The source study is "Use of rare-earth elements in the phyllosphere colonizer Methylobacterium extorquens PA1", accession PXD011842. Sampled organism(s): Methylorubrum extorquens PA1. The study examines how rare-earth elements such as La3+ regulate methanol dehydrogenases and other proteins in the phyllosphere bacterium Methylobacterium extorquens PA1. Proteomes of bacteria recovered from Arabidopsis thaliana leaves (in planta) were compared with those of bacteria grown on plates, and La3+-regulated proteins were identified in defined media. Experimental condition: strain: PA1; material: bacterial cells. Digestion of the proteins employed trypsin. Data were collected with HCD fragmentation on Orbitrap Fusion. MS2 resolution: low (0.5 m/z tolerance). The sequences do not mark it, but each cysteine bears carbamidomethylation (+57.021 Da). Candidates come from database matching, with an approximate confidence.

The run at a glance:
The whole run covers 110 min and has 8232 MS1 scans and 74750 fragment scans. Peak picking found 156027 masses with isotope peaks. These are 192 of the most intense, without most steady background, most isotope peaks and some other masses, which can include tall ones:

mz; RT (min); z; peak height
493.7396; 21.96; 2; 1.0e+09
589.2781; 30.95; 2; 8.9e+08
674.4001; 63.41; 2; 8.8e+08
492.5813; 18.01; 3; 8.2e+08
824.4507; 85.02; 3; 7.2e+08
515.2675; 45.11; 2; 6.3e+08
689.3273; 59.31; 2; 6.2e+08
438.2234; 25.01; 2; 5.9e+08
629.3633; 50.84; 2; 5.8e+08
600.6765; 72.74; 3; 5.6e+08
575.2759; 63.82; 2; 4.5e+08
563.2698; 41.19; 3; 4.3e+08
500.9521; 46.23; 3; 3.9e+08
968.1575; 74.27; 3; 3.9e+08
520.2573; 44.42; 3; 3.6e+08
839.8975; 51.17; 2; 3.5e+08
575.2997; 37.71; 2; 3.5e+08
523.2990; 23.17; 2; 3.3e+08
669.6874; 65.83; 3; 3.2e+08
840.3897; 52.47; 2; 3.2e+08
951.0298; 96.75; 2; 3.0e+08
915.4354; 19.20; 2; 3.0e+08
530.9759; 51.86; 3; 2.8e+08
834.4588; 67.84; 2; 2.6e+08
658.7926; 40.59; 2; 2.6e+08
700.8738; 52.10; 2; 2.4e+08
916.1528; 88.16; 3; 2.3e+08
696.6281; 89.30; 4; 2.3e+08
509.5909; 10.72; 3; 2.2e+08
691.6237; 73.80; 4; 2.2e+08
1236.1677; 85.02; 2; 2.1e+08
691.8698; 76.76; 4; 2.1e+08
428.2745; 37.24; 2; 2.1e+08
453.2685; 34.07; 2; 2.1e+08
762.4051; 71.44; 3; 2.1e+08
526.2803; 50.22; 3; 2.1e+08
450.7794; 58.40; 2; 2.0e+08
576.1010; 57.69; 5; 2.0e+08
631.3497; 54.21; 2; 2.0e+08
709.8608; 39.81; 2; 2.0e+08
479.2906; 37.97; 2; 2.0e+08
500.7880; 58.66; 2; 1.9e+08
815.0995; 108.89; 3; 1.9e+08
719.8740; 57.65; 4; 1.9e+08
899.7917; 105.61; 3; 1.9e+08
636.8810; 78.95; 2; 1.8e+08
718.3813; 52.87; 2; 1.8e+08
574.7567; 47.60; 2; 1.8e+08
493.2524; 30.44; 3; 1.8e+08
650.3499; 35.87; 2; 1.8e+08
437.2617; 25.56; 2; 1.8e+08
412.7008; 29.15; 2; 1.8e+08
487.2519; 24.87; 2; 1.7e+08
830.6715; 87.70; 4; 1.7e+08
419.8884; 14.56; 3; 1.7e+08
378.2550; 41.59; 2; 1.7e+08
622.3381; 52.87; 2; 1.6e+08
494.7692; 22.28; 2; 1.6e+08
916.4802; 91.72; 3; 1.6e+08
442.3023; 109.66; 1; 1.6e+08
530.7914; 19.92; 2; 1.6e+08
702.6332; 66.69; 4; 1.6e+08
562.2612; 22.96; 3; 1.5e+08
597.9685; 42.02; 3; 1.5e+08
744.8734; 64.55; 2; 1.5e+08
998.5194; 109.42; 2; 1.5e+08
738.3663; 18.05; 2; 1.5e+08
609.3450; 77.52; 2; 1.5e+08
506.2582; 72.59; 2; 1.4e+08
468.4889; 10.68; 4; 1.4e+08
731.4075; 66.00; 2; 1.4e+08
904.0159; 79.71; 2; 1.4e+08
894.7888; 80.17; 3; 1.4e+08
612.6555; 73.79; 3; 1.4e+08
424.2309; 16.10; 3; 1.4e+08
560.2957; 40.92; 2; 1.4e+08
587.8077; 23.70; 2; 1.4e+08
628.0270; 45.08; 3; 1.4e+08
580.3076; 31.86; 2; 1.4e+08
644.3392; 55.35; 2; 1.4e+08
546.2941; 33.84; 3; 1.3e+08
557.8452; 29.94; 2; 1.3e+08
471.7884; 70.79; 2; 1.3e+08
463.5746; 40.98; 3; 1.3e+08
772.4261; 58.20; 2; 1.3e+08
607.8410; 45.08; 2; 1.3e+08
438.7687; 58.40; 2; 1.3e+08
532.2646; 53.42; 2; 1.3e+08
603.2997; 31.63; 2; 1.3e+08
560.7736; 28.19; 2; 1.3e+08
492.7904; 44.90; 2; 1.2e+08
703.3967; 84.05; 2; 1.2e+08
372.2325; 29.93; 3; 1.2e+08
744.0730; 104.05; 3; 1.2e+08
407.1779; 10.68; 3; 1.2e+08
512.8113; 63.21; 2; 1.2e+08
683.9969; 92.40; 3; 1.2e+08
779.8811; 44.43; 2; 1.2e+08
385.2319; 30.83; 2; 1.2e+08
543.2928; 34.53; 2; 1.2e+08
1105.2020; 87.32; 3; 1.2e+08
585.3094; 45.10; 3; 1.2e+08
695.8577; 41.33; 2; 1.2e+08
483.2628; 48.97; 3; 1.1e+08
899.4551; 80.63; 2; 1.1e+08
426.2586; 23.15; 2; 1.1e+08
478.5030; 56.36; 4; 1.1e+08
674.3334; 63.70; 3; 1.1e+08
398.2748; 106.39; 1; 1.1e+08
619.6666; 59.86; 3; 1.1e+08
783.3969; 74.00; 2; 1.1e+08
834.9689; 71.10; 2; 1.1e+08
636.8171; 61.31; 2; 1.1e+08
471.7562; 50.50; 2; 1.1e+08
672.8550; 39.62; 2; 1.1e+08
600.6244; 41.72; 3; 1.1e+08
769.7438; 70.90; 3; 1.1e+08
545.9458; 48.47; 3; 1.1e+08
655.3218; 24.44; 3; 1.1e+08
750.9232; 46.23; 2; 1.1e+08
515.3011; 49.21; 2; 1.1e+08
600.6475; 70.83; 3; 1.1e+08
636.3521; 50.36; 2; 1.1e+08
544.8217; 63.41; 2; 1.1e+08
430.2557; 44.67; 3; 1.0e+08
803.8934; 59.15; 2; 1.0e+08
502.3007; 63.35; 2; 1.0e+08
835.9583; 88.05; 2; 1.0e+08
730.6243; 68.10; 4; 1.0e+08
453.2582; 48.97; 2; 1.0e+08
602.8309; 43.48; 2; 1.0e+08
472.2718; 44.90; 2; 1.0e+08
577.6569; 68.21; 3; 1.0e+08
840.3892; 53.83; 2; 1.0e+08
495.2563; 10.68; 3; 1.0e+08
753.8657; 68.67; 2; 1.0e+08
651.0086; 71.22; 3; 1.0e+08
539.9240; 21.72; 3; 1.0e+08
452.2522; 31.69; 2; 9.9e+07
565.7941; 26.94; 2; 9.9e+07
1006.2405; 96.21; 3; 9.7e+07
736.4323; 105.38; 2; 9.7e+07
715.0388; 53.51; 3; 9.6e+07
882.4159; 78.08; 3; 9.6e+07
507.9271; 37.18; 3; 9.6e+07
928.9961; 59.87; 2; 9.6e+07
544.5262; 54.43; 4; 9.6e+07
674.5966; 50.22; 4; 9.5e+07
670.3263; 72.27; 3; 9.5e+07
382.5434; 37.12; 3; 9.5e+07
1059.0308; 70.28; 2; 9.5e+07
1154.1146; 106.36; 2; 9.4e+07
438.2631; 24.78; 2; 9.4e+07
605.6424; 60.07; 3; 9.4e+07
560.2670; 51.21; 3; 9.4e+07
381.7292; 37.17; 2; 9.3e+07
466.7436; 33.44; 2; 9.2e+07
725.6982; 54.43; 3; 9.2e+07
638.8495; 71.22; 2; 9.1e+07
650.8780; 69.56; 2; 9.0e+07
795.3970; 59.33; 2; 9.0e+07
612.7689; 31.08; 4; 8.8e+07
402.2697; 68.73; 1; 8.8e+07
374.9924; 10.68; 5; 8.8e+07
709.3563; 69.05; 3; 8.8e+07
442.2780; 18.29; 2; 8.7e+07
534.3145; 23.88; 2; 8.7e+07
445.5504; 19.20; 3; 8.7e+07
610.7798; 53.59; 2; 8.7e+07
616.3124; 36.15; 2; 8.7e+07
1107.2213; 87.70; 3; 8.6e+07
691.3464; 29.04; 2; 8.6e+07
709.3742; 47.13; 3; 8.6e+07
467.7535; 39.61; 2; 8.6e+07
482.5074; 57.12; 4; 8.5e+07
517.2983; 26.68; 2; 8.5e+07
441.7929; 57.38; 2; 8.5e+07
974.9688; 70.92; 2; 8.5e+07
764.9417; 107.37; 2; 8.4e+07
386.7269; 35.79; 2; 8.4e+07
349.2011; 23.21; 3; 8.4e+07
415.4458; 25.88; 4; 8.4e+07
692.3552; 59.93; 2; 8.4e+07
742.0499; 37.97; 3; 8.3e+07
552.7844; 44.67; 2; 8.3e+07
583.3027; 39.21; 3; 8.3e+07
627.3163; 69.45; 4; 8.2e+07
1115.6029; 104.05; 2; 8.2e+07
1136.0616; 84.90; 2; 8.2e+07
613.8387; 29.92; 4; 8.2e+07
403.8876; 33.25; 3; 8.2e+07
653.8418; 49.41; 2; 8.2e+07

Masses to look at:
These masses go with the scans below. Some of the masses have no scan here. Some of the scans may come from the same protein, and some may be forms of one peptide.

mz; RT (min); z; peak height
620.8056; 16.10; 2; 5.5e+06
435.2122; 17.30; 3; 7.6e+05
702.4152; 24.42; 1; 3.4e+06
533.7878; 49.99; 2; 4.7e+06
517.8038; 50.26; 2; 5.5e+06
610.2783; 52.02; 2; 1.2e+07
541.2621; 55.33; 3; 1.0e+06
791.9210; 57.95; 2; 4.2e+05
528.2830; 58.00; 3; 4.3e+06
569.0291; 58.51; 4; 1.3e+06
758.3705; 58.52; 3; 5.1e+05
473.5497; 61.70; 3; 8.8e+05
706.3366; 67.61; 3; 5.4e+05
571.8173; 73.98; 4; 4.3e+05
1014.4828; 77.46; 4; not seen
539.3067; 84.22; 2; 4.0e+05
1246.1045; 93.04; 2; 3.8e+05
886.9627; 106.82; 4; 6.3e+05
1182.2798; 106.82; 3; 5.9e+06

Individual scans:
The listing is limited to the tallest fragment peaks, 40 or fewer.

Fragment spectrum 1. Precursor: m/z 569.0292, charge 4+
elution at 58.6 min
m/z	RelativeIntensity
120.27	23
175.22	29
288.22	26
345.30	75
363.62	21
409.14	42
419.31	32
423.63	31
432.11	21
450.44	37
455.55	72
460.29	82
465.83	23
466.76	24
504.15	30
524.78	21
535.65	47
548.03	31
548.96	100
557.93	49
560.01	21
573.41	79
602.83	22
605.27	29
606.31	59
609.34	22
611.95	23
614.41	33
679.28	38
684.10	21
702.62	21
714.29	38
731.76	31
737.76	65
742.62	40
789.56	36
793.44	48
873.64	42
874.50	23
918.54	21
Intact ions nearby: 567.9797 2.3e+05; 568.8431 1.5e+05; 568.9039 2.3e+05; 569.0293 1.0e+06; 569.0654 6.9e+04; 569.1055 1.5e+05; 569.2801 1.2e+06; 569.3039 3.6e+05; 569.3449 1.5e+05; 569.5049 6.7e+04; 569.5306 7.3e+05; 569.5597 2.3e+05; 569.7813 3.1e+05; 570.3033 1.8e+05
Interpreted peaks: {"175.22": "y1 +R", "288.22": "y2 +L", "345.30": "y3 +G", "460.29": "y4 +D", "573.41": "y5 +I", "702.62": "y6 +E", "789.56": "y7 +S", "409.14": "b3 +RHD", "363.62": "b6++ +PYG", "465.83": "b8++ +FG", "557.93": "b10++ +PS", "614.41": "b11++ +L", "679.28": "b12++ +E", "524.78": "b14+++ +QS", "548.96": "b10-H2O++", "605.27": "b11-H2O++ or b16+++", "120.27": "immonium F"}
Assignment: RHDPYGFGPSLEQSEIDGLR
Confidence: secure, 99%
From: 1,4-alpha-glucan branching enzyme GlgB (glgB, A0A2N9AQP5, Methylorubrum extorquens)

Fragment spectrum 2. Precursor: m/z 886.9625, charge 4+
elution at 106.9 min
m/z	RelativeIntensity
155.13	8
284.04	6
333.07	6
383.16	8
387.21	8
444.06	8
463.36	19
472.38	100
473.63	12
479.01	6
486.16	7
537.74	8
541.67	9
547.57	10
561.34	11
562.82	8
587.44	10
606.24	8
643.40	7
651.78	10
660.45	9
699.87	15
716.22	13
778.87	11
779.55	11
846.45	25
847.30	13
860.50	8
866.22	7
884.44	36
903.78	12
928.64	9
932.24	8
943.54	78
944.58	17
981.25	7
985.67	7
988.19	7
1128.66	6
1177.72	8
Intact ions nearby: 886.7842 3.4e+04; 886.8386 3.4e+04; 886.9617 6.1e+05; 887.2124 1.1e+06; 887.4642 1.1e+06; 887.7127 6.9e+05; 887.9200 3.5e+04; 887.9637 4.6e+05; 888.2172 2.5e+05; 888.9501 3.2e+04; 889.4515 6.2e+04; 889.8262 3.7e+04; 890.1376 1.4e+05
Interpreted peaks: {"561.34": "y5", "660.45": "y6 +V", "846.45": "y8 +GE", "943.54": "y9 +P", "472.38": "y9++", "537.74": "y10++ +M", "928.64": "y18++", "387.21": "b4", "643.40": "y6-NH3", "1177.72": "b23-H2O++", "587.44": "b6 or y11++", "847.30": "y8 isotope", "944.58": "y9 isotope"}
Assignment: ISADSIIEGLTFDDVLLRPAASSVMPGEVDIASR
Confidence: probable, 90%
From: Inosine-5'-monophosphate dehydrogenase (guaB, A0A1S1P243, Methylorubrum extorquens)

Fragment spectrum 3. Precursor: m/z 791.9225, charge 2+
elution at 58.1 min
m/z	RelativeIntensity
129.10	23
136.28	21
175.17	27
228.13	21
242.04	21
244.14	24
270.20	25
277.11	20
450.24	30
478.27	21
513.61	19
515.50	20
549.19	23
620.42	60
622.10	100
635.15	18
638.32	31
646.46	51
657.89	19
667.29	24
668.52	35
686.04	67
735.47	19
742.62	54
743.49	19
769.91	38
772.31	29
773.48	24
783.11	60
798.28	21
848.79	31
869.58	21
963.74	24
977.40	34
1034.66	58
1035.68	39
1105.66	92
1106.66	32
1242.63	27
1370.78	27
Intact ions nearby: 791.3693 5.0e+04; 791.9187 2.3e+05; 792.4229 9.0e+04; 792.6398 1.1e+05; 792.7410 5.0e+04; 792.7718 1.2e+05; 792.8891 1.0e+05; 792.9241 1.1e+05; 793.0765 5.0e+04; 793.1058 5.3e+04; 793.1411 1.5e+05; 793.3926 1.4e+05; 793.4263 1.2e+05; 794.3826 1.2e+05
Interpreted peaks: {"175.17": "y1 +R", "450.24": "y4 +AGF", "620.42": "y6 +GI", "977.40": "y9 +ELD", "1034.66": "y10 +G", "1105.66": "y11 +A", "1242.63": "y12 +H", "622.10": "y12++", "1370.78": "y14 +GA", "686.04": "y14++", "742.62": "y15++ +L", "270.20": "b3 +VLG", "478.27": "b5 +AH", "549.19": "b6 +A", "963.74": "b10", "242.04": "a3", "735.47": "y7 or b8", "848.79": "y8 or b9", "783.11": "prec-H2O++", "1035.68": "y10 isotope", "1106.66": "y11 isotope"}
Assignment: VLGAHAGELDGIAGFR
Confidence: secure, 99%
From: 1,4-alpha-glucan branching enzyme GlgB (glgB, A0A2N9AQP5, Methylorubrum extorquens)

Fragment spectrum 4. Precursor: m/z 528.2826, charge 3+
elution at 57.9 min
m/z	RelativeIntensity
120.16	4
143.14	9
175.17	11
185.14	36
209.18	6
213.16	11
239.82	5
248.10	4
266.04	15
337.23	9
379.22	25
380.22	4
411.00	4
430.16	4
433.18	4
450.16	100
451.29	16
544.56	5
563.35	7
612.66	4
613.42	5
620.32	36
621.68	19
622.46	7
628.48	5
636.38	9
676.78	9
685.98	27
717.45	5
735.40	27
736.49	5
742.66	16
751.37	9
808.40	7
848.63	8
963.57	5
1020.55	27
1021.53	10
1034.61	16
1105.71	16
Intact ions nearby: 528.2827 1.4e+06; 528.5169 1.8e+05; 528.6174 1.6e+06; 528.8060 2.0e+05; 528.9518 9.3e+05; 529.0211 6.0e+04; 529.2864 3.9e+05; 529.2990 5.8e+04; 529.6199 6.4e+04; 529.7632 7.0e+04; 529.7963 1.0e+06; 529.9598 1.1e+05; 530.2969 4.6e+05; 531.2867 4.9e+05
The same neutral mass as scan 3, in a different charge state and at about the same time. Shared peaks include scan 3's y1, y4, y6, y10, y11, y12++, y14++ and y15++.
Interpreted peaks: {"175.17": "y1 +R", "379.22": "y3 +GF", "450.16": "y4 +A", "563.35": "y5 +I", "620.32": "y6 +G", "1034.61": "y10", "1105.71": "y11 +A", "621.68": "y12++ +H", "685.98": "y14++ +GA", "742.66": "y15++ +L", "213.16": "b2 +VL", "239.82": "b5++ +GAH", "963.57": "b10", "1020.55": "b11 +G", "676.78": "y14-H2O++", "185.14": "a2", "735.40": "y7 or b8", "848.63": "y8 or b9", "120.16": "immonium F", "380.22": "y3 isotope", "451.29": "y4 isotope", "1021.53": "b11 isotope"}
Assignment: VLGAHAGELDGIAGFR
Confidence: secure, 99%
From: 1,4-alpha-glucan branching enzyme GlgB (glgB, A0A2N9AQP5, Methylorubrum extorquens)

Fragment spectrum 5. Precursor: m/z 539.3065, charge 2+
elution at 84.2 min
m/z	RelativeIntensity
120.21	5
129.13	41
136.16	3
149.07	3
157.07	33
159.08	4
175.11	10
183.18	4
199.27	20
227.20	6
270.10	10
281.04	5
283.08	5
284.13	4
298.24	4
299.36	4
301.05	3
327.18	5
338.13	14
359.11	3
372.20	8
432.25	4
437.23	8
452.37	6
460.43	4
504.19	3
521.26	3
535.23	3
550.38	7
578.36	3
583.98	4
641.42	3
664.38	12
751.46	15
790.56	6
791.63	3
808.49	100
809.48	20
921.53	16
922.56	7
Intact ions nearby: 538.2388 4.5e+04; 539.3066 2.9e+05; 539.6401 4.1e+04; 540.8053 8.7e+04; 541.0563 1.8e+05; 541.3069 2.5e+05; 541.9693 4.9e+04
Interpreted peaks: {"175.11": "y1 +R", "338.13": "y2 +Y", "437.23": "y3 +V", "550.38": "y4 +L", "664.38": "y5 +N", "751.46": "y6 +S", "808.49": "y7 +G", "921.53": "y8 +I", "157.07": "b1 +(+43.01)-L", "270.10": "b2 +I", "327.18": "b3 +G", "641.42": "b6 +SNL", "790.56": "y7-H2O", "129.13": "a1", "136.16": "immonium Y", "791.63": "y7-H2O isotope", "809.48": "y7 isotope", "922.56": "y8 isotope"}
Assignment: (+43.01)-LIGSNLVYR
Confidence: probable, 85%
From: 1,4-alpha-glucan branching enzyme GlgB (glgB, A0A2N9AQP5, Methylorubrum extorquens)

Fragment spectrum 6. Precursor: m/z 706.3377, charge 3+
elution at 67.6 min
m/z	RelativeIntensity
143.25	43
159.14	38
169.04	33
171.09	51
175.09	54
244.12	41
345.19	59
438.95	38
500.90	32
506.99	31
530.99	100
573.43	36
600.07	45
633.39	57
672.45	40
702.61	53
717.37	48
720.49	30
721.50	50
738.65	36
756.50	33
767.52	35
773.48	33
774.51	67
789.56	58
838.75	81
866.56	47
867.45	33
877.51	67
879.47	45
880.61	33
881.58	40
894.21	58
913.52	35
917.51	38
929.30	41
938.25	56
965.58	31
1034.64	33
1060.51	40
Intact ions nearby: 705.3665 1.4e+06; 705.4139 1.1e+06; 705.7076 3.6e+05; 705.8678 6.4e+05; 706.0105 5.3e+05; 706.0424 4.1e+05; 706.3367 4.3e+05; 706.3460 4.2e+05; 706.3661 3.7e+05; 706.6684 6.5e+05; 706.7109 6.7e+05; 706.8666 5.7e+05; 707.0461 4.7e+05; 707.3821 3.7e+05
Against scan 1, this peptide measures about 156.10 Da lighter. The peaks in common include scan 1's y1, y3, y5, y6 and y7.
Interpreted peaks: {"175.09": "y1 +R", "345.19": "y3 +GL", "573.43": "y5 +ID", "702.61": "y6 +E", "789.56": "y7 +S", "917.51": "y8 +Q", "672.45": "y12++", "717.37": "b6", "774.51": "b7 or y14++"}
Assignment: HDPYGFGPSLEQSEIDGLR
Confidence: probable, 90%
From: 1,4-alpha-glucan branching enzyme GlgB (glgB, A0A2N9AQP5, Methylorubrum extorquens)

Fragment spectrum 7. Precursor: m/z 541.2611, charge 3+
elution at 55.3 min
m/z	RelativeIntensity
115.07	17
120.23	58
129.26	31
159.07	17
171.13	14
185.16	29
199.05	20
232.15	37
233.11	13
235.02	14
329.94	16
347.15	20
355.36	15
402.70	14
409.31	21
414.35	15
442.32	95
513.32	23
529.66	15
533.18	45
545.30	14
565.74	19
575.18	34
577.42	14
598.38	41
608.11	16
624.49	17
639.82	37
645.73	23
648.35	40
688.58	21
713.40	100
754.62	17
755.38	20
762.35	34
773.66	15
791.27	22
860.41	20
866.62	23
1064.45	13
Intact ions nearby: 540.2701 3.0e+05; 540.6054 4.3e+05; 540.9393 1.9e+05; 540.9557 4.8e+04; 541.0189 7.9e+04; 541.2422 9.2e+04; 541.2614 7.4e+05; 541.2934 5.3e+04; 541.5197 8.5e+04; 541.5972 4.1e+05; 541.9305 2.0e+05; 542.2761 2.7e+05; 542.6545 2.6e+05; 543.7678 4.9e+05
Interpreted peaks: {"232.15": "y2 +GR", "347.15": "y3 +D", "533.18": "y4 +W", "648.35": "y5 +D", "762.35": "y6 +N", "442.32": "b4", "598.38": "b6 +VG", "713.40": "b7 +D", "860.41": "b8 +F", "545.30": "b10++ +ND", "1064.45": "y9-NH3", "120.23": "immonium F", "159.07": "immonium W"}
Assignment: RVSVVGDFNDWDGR
Confidence: secure, 99%
From: 1,4-alpha-glucan branching enzyme GlgB (glgB, A0A2N9AQP5, Methylorubrum extorquens)

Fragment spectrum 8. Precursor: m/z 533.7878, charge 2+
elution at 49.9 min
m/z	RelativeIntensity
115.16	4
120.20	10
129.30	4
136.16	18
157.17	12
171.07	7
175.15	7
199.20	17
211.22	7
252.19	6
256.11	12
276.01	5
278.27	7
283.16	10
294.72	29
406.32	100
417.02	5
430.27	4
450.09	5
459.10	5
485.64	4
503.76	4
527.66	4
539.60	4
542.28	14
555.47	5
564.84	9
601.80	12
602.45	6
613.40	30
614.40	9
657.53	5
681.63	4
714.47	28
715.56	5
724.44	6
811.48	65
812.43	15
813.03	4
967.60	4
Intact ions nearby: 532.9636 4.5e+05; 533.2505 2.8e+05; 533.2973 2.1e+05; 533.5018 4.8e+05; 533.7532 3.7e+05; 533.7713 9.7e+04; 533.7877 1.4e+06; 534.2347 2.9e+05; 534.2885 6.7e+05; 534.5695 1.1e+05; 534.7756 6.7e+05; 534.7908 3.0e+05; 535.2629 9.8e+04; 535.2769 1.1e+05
Interpreted peaks: {"175.15": "y1 +R", "542.28": "y4 +GFY", "613.40": "y5 +A", "714.47": "y6 +T", "811.48": "y7 +P", "406.32": "y7++", "967.60": "y9 +GV", "157.17": "b2 +VG", "256.11": "b3 +V", "129.30": "a2", "120.20": "immonium F", "136.16": "immonium Y", "614.40": "y5 isotope", "715.56": "y6 isotope", "812.43": "y7 isotope"}
Assignment: VGVPTAGFYR
Confidence: secure, 99%
From: 1,4-alpha-glucan branching enzyme GlgB (glgB, A0A2N9AQP5, Methylorubrum extorquens)

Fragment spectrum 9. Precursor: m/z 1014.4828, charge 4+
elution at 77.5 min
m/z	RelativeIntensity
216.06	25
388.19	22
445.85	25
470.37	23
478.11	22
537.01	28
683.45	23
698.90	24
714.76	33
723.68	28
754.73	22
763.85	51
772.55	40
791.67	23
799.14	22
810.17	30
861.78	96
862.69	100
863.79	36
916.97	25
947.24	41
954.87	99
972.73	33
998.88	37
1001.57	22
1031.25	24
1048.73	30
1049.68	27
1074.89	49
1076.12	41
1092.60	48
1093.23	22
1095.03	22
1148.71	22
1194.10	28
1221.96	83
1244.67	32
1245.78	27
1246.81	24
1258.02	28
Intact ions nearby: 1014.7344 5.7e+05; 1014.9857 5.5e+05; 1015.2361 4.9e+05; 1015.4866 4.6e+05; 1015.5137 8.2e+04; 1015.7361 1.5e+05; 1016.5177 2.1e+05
Interpreted peaks: {"1244.67": "y12", "861.78": "y17++", "1048.73": "y20++ +TSW", "216.06": "b2 +TN", "537.01": "b10++", "772.55": "b15++", "1031.25": "b20++", "1074.89": "b21++ +S", "388.19": "a4", "1245.78": "y12 isotope"}
Assignment: TNEATYSHAPGTITVAEESTSWPGVSHPTYTGGLGFGFK
Confidence: uncertain, 60%
From: 1,4-alpha-glucan branching enzyme GlgB (glgB, A0A2N9AQP5, Methylorubrum extorquens), if the peptide is right

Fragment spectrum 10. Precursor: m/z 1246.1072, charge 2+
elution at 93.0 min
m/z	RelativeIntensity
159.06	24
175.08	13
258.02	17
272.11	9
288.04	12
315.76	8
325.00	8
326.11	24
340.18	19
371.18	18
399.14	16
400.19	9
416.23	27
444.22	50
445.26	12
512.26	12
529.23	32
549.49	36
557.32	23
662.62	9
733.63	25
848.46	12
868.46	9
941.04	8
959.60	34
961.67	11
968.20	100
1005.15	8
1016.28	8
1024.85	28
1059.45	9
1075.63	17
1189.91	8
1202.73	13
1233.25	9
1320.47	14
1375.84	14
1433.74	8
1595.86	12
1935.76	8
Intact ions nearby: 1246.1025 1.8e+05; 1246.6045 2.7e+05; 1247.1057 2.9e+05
Interpreted peaks: {"175.08": "y1 +R", "288.04": "y2 +L", "549.49": "y4 +NF", "662.62": "y5 +I", "733.63": "y6 +A", "848.46": "y7 +D", "961.67": "y8 +L", "1075.63": "y9 +N", "1375.84": "y12 +GNE", "1595.86": "y14 +YG", "968.20": "y17++ +PNQ", "1024.85": "y18++ +I", "258.02": "b3 +AGE", "444.22": "b4 +W", "557.32": "b5 +I", "1059.45": "b9", "416.23": "a4", "529.23": "a5", "868.46": "a8", "159.06": "immonium W", "445.26": "b4 isotope"}
Assignment: AGEWIPNQYGGNENLDAINFLR
Confidence: secure, 99%
From: 1,4-alpha-glucan branching enzyme GlgB (glgB, A0A2N9AQP5, Methylorubrum extorquens)

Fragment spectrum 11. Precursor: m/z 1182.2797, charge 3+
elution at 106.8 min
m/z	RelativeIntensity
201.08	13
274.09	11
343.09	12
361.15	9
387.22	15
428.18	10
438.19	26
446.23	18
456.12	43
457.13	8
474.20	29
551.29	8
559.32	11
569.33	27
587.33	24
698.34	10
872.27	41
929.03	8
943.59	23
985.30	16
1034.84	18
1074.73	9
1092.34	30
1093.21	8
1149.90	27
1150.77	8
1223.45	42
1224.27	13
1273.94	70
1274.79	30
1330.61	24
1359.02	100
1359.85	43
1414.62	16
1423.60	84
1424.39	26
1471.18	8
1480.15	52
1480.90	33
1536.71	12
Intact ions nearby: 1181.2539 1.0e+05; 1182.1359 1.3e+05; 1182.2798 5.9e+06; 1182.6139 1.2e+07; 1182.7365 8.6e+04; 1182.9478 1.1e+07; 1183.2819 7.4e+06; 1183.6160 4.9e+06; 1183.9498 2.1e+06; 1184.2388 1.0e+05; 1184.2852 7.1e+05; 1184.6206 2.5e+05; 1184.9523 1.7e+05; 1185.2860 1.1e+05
Interpreted peaks: {"943.59": "y9", "1074.73": "y10 +M", "872.27": "y17++", "985.30": "y19++ +LL", "1034.84": "y20++ +V", "1092.34": "y21++ +D", "1149.90": "y22++ +D", "1223.45": "y23++ +F", "1273.94": "y24++ +T", "1359.02": "y26++ +GL", "1423.60": "y27++ +E", "1480.15": "y28++ +I", "1536.71": "y29++ +I", "201.08": "b2 +IS", "387.22": "b4 +AD", "474.20": "b5 +S", "587.33": "b6 +I", "569.33": "b6-H2O", "559.32": "a6", "446.23": "y4 or a5", "1330.61": "y13-NH3 or y25++"}
Assignment: ISADSIIEGLTFDDVLLRPAASSVMPGEVDIASR
Confidence: secure, 99%
From: Inosine-5'-monophosphate dehydrogenase (guaB, A0A1S1P243, Methylorubrum extorquens)

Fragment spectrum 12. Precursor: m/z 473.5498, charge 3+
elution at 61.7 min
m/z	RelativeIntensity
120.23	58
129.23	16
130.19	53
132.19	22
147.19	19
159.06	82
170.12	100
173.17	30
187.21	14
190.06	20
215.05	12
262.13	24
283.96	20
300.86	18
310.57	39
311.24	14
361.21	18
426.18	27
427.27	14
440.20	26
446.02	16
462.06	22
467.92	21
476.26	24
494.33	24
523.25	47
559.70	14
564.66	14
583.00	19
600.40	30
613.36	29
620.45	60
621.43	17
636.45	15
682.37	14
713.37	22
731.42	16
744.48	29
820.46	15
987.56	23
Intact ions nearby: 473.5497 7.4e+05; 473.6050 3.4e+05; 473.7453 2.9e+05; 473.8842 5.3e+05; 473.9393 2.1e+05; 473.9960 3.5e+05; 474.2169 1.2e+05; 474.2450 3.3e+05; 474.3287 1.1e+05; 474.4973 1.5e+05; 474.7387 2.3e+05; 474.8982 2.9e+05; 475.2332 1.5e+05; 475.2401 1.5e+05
Interpreted peaks: {"147.19": "y1 +K", "361.21": "y3 +TL", "476.26": "y4 +D", "613.36": "y5 +H", "744.48": "y6 +M", "311.24": "y7+++ +W", "987.56": "y8 +G", "494.33": "y8++", "559.70": "y9++ +M", "129.23": "y1-H2O", "130.19": "y1-NH3", "467.92": "prec-H2O+++", "159.06": "immonium W"}
Assignment: WNMGWMHDTLK
Confidence: secure, 99%
From: 1,4-alpha-glucan branching enzyme GlgB (glgB, A0A2N9AQP5, Methylorubrum extorquens)

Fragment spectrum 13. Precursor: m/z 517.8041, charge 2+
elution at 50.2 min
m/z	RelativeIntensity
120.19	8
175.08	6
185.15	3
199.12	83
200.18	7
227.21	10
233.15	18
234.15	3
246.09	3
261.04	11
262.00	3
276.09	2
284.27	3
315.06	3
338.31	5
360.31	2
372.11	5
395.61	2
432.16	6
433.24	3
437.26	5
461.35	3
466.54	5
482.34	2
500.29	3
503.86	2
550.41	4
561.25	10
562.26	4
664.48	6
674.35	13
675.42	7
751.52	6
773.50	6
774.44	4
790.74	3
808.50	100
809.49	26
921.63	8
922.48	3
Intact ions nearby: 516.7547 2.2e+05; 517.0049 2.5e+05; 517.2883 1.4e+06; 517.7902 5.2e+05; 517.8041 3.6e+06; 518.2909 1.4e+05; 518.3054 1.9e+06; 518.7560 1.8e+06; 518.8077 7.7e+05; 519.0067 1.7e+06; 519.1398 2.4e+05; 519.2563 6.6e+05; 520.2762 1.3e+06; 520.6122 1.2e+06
Compared with scan 5, this peptide measures about 43.00 Da lighter. The peaks in common include that scan's y1, y2, y3, y4, y5, y6, y7 and y8. Moved by the same mass: that scan's b2 to 227.21, b3 to 284.27.
Interpreted peaks: {"175.08": "y1 +R", "338.31": "y2 +Y", "437.26": "y3 +V", "550.41": "y4 +L", "664.48": "y5 +N", "751.52": "y6 +S", "808.50": "y7 +G", "921.63": "y8 +I", "461.35": "y8++", "227.21": "b2 +LI", "284.27": "b3 +G", "199.12": "a2", "809.49": "y7 isotope", "922.48": "y8 isotope"}
Assignment: LIGSNLVYR
Confidence: secure, 99%
From: 1,4-alpha-glucan branching enzyme GlgB (glgB, A0A2N9AQP5, Methylorubrum extorquens)

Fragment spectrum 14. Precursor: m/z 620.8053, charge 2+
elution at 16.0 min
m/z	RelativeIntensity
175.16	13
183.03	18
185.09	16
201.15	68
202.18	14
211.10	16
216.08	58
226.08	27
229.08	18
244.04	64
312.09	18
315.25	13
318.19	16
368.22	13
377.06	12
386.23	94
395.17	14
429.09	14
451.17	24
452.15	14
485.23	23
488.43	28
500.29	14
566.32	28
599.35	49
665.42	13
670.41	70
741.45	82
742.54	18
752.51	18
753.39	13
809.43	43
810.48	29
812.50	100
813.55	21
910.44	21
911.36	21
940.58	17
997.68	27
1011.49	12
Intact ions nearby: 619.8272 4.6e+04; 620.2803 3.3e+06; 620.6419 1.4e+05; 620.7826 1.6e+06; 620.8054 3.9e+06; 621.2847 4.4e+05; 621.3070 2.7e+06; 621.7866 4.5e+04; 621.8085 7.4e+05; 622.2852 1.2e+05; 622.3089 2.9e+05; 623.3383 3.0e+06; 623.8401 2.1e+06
Interpreted peaks: {"175.16": "y1 +R", "386.23": "y3 +PN", "485.23": "y4 +V", "599.35": "y5 +N", "670.41": "y6 +A", "741.45": "y7 +A", "812.50": "y8 +A", "940.58": "y9 +Q", "997.68": "y10 +G", "244.04": "b2 +NE", "429.09": "b4 +GQ", "500.29": "b5 +A", "368.22": "y3-H2O", "226.08": "b2-H2O", "216.08": "a2", "742.54": "y7 isotope", "813.55": "y8 isotope"}
Assignment: NEGQAAANVPNR
Confidence: secure, 99%
From: 1,4-alpha-glucan branching enzyme GlgB (glgB, A0A2N9AQP5, Methylorubrum extorquens)

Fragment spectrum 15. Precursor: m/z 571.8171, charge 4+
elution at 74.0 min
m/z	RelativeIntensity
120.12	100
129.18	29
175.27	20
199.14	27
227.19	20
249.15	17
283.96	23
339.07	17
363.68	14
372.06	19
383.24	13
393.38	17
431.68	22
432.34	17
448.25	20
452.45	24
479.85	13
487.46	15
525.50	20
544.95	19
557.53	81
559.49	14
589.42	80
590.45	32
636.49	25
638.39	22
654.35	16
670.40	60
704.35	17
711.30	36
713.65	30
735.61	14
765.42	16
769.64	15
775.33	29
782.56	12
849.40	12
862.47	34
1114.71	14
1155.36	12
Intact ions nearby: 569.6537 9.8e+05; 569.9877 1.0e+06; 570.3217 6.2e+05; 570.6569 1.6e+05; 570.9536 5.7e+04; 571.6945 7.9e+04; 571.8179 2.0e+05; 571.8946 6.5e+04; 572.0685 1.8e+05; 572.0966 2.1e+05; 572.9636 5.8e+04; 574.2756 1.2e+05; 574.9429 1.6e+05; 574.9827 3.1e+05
Interpreted peaks: {"175.27": "y1 +R", "393.38": "y3 +AF", "589.42": "y5 +PV", "775.33": "y7 +AD", "452.45": "y8++ +K", "557.53": "y10++ +PL", "735.61": "y14++", "670.40": "y19+++", "249.15": "a2", "704.35": "y6 or b20+++", "120.12": "immonium F", "590.45": "y5 isotope"}
Assignment: FEIRGPDGSVLPLKADPVAFR
Confidence: secure, 99%
From: 1,4-alpha-glucan branching enzyme GlgB (glgB, A0A2N9AQP5, Methylorubrum extorquens)

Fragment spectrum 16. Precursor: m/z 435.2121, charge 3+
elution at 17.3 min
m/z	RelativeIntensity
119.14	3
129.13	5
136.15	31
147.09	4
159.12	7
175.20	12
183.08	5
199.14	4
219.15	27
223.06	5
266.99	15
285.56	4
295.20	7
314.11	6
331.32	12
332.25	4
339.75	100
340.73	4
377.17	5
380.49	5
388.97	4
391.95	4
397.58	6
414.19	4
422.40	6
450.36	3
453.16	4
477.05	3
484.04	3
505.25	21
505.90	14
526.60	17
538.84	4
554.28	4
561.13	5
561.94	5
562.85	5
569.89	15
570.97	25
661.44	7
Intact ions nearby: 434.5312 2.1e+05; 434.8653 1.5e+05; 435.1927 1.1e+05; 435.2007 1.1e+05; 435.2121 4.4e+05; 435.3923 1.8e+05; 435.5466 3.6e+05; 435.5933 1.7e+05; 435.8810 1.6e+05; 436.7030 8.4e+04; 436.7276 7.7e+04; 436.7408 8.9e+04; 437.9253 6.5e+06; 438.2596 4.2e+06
Interpreted peaks: {"175.20": "y1 +R", "331.32": "y2 +R", "339.75": "y5++ +PIH", "505.25": "y8++ +SED", "570.97": "y9++ +M", "295.20": "b2 +YM", "450.36": "y3-H2O", "266.99": "a2", "136.15": "immonium Y"}
Assignment: YMSEDPIHRR
Confidence: probable, 95%
From: 1,4-alpha-glucan branching enzyme GlgB (glgB, A0A2N9AQP5, Methylorubrum extorquens)

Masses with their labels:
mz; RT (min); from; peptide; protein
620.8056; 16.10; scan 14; NEGQAAANVPNR; glgB
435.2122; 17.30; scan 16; YMSEDPIHRR; glgB
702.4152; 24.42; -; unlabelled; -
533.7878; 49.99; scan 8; VGVPTAGFYR; glgB
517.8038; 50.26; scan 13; LIGSNLVYR; glgB
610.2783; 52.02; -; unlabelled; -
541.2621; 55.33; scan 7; RVSVVGDFNDWDGR; glgB
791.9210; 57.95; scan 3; VLGAHAGELDGIAGFR; glgB
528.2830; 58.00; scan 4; VLGAHAGELDGIAGFR; glgB
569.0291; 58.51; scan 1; RHDPYGFGPSLEQSEIDGLR; glgB
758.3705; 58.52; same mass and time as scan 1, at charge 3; RHDPYGFGPSLEQSEIDGLR; glgB
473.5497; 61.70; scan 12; WNMGWMHDTLK; glgB
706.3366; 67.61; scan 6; HDPYGFGPSLEQSEIDGLR; glgB
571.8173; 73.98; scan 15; FEIRGPDGSVLPLKADPVAFR; glgB
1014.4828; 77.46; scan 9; TNEATYSHAPGTITVAEESTSWPGVSHPTYTGGLGFGFK (uncertain); glgB, if the peptide is right
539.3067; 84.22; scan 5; (+43.01)-LIGSNLVYR; glgB
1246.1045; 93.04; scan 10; AGEWIPNQYGGNENLDAINFLR; glgB
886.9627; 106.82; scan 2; ISADSIIEGLTFDDVLLRPAASSVMPGEVDIASR; guaB
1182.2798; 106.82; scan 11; ISADSIIEGLTFDDVLLRPAASSVMPGEVDIASR; guaB

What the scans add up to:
- Scans 1, 3, 4, 5, 6, 7, 8, 10, 12, 13, 14, 15 and 16: 11 peptides of 1,4-alpha-glucan branching enzyme GlgB (glgB, A0A2N9AQP5, Methylorubrum extorquens). These scans cover residues 12-23, 147-191, 201-214, 242-262, 477-498, 539-559 and 724-733 of its 784 residues. Scan 9 may belong here too.